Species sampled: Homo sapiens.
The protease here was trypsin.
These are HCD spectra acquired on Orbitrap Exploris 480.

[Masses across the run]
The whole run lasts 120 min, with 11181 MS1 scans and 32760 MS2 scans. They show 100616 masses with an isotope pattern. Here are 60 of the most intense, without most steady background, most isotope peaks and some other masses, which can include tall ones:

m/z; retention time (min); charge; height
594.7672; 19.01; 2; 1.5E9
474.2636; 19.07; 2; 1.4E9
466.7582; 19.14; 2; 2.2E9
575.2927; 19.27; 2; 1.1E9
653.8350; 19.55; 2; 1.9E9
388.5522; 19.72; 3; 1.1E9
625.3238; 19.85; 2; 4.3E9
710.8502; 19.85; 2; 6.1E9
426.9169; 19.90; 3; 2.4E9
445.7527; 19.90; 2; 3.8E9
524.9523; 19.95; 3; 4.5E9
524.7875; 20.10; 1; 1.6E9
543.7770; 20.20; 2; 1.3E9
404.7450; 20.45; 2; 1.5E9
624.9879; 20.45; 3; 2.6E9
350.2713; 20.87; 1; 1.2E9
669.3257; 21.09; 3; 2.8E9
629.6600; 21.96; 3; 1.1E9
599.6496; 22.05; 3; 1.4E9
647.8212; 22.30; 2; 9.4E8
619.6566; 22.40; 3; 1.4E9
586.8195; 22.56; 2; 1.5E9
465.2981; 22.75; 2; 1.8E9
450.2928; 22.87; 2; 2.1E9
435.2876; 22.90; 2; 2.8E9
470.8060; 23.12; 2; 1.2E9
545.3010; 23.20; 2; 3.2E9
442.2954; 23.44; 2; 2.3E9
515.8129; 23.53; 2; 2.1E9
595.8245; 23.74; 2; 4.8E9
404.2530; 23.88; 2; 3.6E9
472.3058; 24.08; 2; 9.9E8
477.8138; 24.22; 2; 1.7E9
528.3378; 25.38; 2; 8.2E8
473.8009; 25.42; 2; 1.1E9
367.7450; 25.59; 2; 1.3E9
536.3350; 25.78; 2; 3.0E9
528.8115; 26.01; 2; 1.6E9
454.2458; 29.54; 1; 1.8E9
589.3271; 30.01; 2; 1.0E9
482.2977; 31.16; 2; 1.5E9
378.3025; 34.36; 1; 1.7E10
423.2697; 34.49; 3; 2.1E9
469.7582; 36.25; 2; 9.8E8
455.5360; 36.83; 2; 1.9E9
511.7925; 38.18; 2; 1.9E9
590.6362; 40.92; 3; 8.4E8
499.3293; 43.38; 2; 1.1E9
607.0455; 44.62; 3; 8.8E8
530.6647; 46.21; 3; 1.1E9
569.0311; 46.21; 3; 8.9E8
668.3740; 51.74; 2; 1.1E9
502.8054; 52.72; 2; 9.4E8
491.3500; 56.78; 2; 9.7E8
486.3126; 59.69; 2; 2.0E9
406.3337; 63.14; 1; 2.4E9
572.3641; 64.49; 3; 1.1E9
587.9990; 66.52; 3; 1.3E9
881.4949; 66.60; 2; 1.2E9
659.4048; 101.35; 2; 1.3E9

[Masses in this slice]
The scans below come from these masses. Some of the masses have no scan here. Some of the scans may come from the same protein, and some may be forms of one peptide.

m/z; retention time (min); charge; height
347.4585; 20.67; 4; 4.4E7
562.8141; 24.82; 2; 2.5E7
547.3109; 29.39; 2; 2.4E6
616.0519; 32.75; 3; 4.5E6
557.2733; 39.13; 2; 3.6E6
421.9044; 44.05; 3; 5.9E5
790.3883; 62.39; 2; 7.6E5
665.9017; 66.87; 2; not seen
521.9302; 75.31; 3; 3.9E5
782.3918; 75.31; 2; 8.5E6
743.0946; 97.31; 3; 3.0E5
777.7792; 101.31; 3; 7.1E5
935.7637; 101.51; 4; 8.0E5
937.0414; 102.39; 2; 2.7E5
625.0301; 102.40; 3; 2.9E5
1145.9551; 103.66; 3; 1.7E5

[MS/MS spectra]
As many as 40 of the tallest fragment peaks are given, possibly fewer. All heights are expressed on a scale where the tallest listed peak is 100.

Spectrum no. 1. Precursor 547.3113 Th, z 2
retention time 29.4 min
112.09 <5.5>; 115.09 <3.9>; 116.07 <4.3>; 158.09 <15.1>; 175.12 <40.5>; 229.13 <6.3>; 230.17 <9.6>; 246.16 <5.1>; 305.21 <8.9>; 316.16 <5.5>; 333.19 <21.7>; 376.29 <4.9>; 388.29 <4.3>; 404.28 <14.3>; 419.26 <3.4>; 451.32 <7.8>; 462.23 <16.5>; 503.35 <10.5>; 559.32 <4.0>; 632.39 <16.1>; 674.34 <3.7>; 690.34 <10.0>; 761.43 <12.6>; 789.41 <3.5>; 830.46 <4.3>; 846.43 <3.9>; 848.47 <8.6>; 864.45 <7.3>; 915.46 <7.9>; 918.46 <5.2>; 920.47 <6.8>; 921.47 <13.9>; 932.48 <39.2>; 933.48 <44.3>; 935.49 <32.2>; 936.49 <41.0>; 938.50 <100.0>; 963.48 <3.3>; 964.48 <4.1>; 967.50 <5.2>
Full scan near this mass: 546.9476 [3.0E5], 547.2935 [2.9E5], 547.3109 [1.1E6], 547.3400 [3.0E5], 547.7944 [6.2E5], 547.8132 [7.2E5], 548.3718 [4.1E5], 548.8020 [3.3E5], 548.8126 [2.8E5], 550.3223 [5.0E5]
Likeliest peptide: [TMTpro]-VVEESAR - almost certain, 99%
Ions assigned:
175.12 → y1
246.16 → y2
333.19 → y3
462.23 → y4
690.34 → y6
404.28 → b1
503.35 → b2
632.39 → b3
761.43 → b4
848.47 → b5
158.09 → y1-NH3
229.13 → y2-NH3
316.16 → y3-NH3
830.46 → b5-H2O
376.29 → a1
112.09 → R-NH3 immonium
305.21 → whole tag

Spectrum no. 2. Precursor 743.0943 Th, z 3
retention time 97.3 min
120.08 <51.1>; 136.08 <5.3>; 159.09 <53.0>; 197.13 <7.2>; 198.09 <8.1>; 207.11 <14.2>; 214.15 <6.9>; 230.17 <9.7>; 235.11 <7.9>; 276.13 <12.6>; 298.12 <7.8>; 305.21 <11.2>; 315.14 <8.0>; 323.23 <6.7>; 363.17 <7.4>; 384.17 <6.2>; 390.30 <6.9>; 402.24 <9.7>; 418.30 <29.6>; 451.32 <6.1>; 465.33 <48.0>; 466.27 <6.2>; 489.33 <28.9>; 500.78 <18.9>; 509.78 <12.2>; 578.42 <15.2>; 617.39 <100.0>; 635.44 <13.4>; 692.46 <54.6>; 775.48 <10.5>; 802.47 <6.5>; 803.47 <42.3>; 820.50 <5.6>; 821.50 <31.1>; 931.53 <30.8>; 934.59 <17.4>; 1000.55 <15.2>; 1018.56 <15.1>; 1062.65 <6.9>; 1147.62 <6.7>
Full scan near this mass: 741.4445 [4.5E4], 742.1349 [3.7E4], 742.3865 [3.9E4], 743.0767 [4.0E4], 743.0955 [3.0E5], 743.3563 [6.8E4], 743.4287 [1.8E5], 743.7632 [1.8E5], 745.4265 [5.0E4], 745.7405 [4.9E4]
Likeliest peptide: no peptide assigned

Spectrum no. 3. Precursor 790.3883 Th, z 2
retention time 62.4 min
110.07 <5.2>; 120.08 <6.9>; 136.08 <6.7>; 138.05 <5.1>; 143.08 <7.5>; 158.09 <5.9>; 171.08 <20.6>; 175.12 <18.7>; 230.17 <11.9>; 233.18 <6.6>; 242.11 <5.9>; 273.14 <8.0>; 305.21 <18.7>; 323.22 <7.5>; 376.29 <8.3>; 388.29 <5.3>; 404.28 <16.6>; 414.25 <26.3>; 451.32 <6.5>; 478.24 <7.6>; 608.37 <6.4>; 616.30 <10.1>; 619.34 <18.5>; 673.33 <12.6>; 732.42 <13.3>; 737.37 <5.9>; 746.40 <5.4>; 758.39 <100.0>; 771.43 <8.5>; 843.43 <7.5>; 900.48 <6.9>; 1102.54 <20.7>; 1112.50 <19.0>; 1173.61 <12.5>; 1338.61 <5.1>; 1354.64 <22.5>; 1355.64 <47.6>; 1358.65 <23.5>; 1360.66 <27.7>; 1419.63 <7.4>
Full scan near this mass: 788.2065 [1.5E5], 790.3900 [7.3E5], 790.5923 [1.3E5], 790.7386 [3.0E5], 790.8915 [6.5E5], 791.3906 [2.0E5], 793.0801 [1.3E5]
Likeliest peptide: [TMTpro]-VGFYESDVM[Oxidation]GR - almost certain, 99%
Ions assigned:
175.12 → y1
478.24 → y4
404.28 → b1
608.37 → b3
771.43 → b4
900.48 → b5
1102.54 → b7
158.09 → y1-NH3
414.25 → y4-CH4SO
616.30 → y6-CH4SO
1112.50 → y10-CH4SO
376.29 → a1
758.39 → p-CH4SO++
120.08 → F immonium
136.08 → Y immonium
305.21 → whole tag

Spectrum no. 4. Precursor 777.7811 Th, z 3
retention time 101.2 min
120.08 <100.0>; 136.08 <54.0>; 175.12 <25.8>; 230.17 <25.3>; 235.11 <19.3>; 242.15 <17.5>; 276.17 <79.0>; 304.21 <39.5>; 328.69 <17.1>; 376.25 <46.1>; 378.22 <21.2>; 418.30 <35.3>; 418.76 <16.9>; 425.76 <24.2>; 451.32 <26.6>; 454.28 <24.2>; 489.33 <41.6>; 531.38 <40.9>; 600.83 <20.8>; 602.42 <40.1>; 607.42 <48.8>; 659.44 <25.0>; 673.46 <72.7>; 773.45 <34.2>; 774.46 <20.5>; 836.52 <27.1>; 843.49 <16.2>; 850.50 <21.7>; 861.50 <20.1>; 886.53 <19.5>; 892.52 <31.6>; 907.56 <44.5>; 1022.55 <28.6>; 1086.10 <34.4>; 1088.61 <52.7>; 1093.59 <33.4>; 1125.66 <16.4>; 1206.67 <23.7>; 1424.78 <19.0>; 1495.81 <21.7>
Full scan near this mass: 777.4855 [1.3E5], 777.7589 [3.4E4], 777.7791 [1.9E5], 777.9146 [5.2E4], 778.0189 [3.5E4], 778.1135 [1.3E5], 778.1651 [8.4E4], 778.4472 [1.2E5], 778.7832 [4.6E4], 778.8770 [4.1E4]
Likeliest peptide: [TMTpro]-ALLAYAFALAGN[Deamidated]QDK[TMTpro]R - almost certain, 98%
Ions assigned:
175.12 → y1
607.42 → y2
304.21 → y2++
850.50 → y4
425.76 → y4++
1022.55 → y6
1093.59 → y7
1206.67 → y8
1424.78 → y10
1495.81 → y11
376.25 → b1
489.33 → b2
602.42 → b3
673.46 → b4
836.52 → b5
907.56 → b6
1125.66 → b8
235.11 → int AY
242.15 → int LAG
120.08 → F immonium
136.08 → Y immonium

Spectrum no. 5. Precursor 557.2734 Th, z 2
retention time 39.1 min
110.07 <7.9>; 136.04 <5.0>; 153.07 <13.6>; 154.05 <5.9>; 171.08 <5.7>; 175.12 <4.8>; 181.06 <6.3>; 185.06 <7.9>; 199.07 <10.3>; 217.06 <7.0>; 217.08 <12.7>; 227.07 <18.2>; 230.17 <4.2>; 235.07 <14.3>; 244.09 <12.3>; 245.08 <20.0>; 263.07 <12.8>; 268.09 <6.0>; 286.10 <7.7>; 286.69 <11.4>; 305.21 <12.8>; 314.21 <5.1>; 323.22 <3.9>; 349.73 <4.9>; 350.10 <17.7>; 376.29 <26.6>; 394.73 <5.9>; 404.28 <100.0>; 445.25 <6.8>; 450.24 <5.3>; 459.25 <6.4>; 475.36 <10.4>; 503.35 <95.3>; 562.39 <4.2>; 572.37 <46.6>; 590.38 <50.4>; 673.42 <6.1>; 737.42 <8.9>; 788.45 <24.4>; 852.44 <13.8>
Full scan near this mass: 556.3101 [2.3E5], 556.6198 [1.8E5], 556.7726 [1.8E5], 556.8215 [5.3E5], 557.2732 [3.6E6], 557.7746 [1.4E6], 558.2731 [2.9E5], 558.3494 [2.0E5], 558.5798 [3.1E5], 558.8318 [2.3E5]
Likeliest peptide: [TMTpro]-VVSM[Oxidation]DEN - highly likely, 95%
Ions assigned:
404.28 → b1
503.35 → b2
590.38 → b3
737.42 → b4
852.44 → b5
244.09 → y2-H2O
245.08 → y2-NH3
572.37 → b3-H2O
673.42 → b4-CH4SO
788.45 → b5-CH4SO
376.29 → a1
475.36 → a2
562.39 → a3
217.06 → int SM[Oxidation]-H2O
235.07 → int SM[Oxidation]
263.07 → int M[Oxidation]D
350.10 → int SM[Oxidation]D
305.21 → whole tag

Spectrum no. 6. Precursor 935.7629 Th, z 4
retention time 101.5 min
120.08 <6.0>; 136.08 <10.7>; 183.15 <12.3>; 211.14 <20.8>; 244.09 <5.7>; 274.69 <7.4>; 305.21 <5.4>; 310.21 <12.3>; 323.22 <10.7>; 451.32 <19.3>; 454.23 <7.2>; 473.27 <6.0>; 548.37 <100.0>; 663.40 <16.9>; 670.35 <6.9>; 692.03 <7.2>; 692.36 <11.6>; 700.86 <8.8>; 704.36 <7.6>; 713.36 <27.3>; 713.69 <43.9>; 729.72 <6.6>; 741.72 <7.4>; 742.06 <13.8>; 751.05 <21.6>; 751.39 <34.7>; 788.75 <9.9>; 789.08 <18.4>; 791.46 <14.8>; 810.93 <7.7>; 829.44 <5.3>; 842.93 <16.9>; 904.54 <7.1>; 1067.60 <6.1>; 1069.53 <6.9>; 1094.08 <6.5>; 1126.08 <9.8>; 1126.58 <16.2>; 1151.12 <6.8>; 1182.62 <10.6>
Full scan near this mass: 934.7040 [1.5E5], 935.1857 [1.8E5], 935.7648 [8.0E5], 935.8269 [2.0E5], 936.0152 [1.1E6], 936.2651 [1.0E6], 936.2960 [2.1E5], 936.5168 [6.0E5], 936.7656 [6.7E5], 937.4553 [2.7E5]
Likeliest peptide: [TMTpro]-FRVVSM[Oxidation]DENFHPLNELIPLVYIQDPK[TMTpro] as its M+2 isotope - about even, 40%; else [TMTpro]-FRVVSMDENFHPLNELIP[Oxidation]LVYIQDPK[TMTpro] as its M+2 isotope - less likely, 10%; else [TMTpro]-FRVVSMDENFHP[Oxidation]LNELIPLVYIQDPK[TMTpro] as its M+2 isotope - less likely, 10%; else something else - about even, 40%
Positional isomers that this scan does not fully resolve.
Ions assigned under the best match:
451.32 → y1
548.37 → y2
274.69 → y2++
663.40 → y3
791.46 → y4
904.54 → y5
1067.60 → y6
310.21 → int PLV
454.23 → int PLNE
473.27 → int PLVY
120.08 → F immonium
136.08 → Y immonium
305.21 → whole tag

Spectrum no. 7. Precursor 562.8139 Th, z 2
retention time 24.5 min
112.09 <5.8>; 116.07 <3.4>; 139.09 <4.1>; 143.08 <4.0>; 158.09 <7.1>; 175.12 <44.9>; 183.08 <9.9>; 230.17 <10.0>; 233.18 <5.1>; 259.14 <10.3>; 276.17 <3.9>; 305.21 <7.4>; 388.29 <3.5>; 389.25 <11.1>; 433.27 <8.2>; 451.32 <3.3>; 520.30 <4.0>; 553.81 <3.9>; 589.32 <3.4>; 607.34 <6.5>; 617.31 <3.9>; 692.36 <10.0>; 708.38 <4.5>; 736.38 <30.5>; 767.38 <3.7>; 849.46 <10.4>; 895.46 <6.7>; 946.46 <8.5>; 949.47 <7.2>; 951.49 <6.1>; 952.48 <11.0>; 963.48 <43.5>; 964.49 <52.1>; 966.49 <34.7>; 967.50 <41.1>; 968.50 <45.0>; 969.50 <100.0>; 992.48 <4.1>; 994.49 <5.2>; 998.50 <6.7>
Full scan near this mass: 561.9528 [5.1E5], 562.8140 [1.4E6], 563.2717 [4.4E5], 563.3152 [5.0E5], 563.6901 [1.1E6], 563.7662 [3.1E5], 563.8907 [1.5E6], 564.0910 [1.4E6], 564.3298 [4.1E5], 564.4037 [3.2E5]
Likeliest peptide: [TMTpro]-QSSEITR - almost certain, 99%
Ions assigned:
175.12 → y1
276.17 → y2
389.25 → y3
692.36 → y6
433.27 → b1
520.30 → b2
607.34 → b3
736.38 → b4
849.46 → b5
158.09 → y1-NH3
259.14 → y2-NH3
589.32 → b3-H2O
708.38 → a4
553.81 → p-H2O++
112.09 → R-NH3 immonium
305.21 → whole tag

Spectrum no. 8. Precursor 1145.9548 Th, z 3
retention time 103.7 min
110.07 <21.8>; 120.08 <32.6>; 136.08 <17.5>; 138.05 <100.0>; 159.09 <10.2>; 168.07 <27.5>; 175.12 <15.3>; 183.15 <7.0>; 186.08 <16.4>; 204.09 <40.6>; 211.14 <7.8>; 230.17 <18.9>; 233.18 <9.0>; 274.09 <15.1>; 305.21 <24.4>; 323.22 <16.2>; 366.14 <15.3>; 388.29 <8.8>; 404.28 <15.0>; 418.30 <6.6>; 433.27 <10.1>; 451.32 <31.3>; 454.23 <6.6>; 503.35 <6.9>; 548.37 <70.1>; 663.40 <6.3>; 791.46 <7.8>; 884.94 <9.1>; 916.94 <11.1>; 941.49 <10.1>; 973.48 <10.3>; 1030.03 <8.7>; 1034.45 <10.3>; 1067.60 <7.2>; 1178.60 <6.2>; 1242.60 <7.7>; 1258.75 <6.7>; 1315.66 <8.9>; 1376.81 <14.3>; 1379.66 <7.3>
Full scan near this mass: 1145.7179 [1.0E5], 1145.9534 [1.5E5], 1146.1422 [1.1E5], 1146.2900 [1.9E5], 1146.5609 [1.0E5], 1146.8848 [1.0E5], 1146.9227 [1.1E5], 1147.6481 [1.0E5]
Likeliest peptide: [TMTpro]-VVSM[Oxidation]DENFHPLNELIPLVYIQDPK[TMTpro] as its M+1 isotope - almost certain, 99%
Ions assigned:
451.32 → y1
548.37 → y2
663.40 → y3
791.46 → y4
1067.60 → y6
1376.81 → y9
404.28 → b1
503.35 → b2
1242.60 → b8
1379.66 → b9
916.94 → b13++
973.48 → b14++
1030.03 → b15++
1178.60 → b8-CH4SO
1315.66 → b9-CH4SO
183.15 → int PL-CO
211.14 → int PL
454.23 → int PLNE
110.07 → H immonium
120.08 → F immonium
136.08 → Y immonium
305.21 → whole tag

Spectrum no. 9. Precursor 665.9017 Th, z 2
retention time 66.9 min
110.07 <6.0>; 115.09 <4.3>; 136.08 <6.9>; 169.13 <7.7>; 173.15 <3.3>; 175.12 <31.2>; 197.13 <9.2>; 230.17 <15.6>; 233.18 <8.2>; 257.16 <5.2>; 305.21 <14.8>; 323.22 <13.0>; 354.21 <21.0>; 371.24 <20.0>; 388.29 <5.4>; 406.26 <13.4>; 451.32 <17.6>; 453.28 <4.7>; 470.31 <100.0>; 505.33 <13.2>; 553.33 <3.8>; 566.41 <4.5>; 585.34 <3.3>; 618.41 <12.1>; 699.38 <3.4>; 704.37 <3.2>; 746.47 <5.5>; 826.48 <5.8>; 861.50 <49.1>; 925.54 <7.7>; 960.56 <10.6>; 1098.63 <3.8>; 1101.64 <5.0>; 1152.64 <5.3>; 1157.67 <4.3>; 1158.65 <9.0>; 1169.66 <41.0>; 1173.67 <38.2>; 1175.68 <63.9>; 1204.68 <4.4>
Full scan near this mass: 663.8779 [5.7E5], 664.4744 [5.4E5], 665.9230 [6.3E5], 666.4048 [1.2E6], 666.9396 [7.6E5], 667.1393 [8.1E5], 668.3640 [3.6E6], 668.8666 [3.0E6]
Likeliest peptide: [TMTpro]-TVLQDVPVR - almost certain, 99%
Ions assigned:
175.12 → y1
371.24 → y3
470.31 → y4
585.34 → y5
826.48 → y7
925.54 → y8
406.26 → b1
505.33 → b2
618.41 → b3
746.47 → b4
861.50 → b5
960.56 → b6
257.16 → y2-NH3
354.21 → y3-NH3
453.28 → y4-NH3
169.13 → int VP-CO
197.13 → int VP
305.21 → whole tag

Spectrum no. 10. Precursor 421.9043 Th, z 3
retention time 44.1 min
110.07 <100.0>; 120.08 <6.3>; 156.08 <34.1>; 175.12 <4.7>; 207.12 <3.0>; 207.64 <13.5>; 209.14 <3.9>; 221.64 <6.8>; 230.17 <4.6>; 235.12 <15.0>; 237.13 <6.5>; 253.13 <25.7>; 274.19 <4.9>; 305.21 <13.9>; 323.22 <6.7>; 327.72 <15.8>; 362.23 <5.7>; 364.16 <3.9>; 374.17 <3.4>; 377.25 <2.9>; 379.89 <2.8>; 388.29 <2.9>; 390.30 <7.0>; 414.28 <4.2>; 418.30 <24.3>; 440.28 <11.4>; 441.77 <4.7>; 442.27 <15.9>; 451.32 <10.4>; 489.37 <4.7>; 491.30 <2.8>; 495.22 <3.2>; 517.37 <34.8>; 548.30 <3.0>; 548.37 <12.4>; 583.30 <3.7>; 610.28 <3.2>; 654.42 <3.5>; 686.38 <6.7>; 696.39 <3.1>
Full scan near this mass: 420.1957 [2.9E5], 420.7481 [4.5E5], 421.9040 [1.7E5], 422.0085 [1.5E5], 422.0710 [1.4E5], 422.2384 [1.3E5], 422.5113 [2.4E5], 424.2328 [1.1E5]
Likeliest peptide: [TMTpro]-LVHVEEPH - almost certain, 99%
Ions assigned:
156.08 → y1
253.13 → y2
610.28 → y5
374.17 → y6++
418.30 → b1
517.37 → b2
654.42 → b3
327.72 → b3++
377.25 → b4++
441.77 → b5++
235.12 → y2-H2O
364.16 → y3-H2O
390.30 → a1
489.37 → a2
209.14 → int VH-CO
237.13 → int VH
495.22 → int HVEE
110.07 → H immonium
305.21 → whole tag

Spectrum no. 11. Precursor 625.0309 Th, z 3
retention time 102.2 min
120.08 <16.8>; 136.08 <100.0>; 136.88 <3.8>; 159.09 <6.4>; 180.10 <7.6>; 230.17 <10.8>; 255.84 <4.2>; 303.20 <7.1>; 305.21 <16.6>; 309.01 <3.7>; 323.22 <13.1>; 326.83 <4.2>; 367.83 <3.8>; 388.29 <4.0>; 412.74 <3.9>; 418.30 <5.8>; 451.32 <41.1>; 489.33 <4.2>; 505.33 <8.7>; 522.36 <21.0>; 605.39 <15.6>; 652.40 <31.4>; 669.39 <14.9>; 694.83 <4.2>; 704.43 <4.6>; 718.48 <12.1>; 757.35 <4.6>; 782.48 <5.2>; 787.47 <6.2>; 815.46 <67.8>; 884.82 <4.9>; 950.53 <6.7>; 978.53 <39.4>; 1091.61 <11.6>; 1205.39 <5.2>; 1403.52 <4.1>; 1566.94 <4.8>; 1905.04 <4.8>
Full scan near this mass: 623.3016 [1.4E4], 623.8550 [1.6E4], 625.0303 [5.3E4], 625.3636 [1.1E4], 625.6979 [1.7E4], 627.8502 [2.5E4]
Likeliest peptide: [TMTpro]-LSFYYLIM[Oxidation]AK[TMTpro] - almost certain, 99%
Ions assigned:
451.32 → y1
522.36 → y2
669.39 → y3
782.48 → y4
418.30 → b1
505.33 → b2
652.40 → b3
815.46 → b4
978.53 → b5
1091.61 → b6
605.39 → y3-CH4SO
718.48 → y4-CH4SO
787.47 → a4
950.53 → a5
120.08 → F immonium
136.08 → Y immonium
305.21 → whole tag

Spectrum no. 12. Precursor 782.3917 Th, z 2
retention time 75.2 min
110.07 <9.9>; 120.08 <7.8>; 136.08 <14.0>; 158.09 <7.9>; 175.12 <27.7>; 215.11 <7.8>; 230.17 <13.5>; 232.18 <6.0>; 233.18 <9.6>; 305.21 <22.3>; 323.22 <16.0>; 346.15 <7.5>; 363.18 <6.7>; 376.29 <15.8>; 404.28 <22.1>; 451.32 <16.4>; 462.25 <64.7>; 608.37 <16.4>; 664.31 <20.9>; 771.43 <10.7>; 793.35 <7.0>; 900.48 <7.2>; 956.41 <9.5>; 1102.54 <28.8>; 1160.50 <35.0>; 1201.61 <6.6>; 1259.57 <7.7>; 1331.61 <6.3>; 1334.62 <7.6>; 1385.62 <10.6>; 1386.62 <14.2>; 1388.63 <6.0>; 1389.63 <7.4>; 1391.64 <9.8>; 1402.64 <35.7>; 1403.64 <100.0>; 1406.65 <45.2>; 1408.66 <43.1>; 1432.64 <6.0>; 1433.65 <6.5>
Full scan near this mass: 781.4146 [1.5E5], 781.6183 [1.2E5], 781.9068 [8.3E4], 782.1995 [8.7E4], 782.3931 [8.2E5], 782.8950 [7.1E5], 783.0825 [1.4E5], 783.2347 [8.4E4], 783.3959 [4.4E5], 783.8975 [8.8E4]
Relative to scan 3, this peptide measures about 15.99 Da lighter. Recurring here: scan 3's b1, b3, b4, b5, b7 and y1. Moved by the same mass: that scan's y4 to 462.25.
Likeliest peptide: [TMTpro]-VGFYESDVMGR - almost certain, 99%
Ions assigned:
175.12 → y1
363.18 → y3
462.25 → y4
664.31 → y6
793.35 → y7
956.41 → y8
1160.50 → y10
404.28 → b1
608.37 → b3
771.43 → b4
900.48 → b5
1102.54 → b7
1201.61 → b8
158.09 → y1-NH3
215.11 → y2-NH3
346.15 → y3-NH3
376.29 → a1
120.08 → F immonium
136.08 → Y immonium
305.21 → whole tag

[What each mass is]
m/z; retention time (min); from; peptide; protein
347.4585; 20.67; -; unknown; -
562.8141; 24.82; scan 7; [TMTpro]-QSSEITR; A2M
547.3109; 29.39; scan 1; [TMTpro]-VVEESAR; A2M
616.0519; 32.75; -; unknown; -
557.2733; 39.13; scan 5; [TMTpro]-VVSM[Oxidation]DEN; A2M
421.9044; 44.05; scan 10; [TMTpro]-LVHVEEPH; A2M
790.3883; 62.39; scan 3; [TMTpro]-VGFYESDVM[Oxidation]GR; A2M
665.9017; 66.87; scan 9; [TMTpro]-TVLQDVPVR; A2M
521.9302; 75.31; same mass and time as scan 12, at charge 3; [TMTpro]-VGFYESDVMGR; A2M
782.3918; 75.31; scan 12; [TMTpro]-VGFYESDVMGR; A2M
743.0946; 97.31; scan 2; unknown; -
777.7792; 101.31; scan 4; [TMTpro]-ALLAYAFALAGN[Deamidated]QDK[TMTpro]R; A2M
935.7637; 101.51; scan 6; [TMTpro]-FRVVSM[Oxidation]DENFHPLNELIPLVYIQDPK[TMTpro] as its M+2 isotope (only a guess); A2M, if the peptide is right
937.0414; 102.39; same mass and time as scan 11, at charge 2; [TMTpro]-LSFYYLIM[Oxidation]AK[TMTpro]; A2M
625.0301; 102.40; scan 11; [TMTpro]-LSFYYLIM[Oxidation]AK[TMTpro]; A2M
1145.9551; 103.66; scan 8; [TMTpro]-VVSM[Oxidation]DENFHPLNELIPLVYIQDPK[TMTpro] as its M+1 isotope; A2M

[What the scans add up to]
- Scans 1, 3, 4, 5, 7, 8, 9, 10, 11 and 12: 9 peptides of Alpha-2-macroglobulin (A2M, P01023). These scans cover residues 148-171, 339-345, 493-502, 705-715, 720-727, 939-945, 1148-1163 and 1432-1440 of its 1474 residues. Scan 6 may belong here too.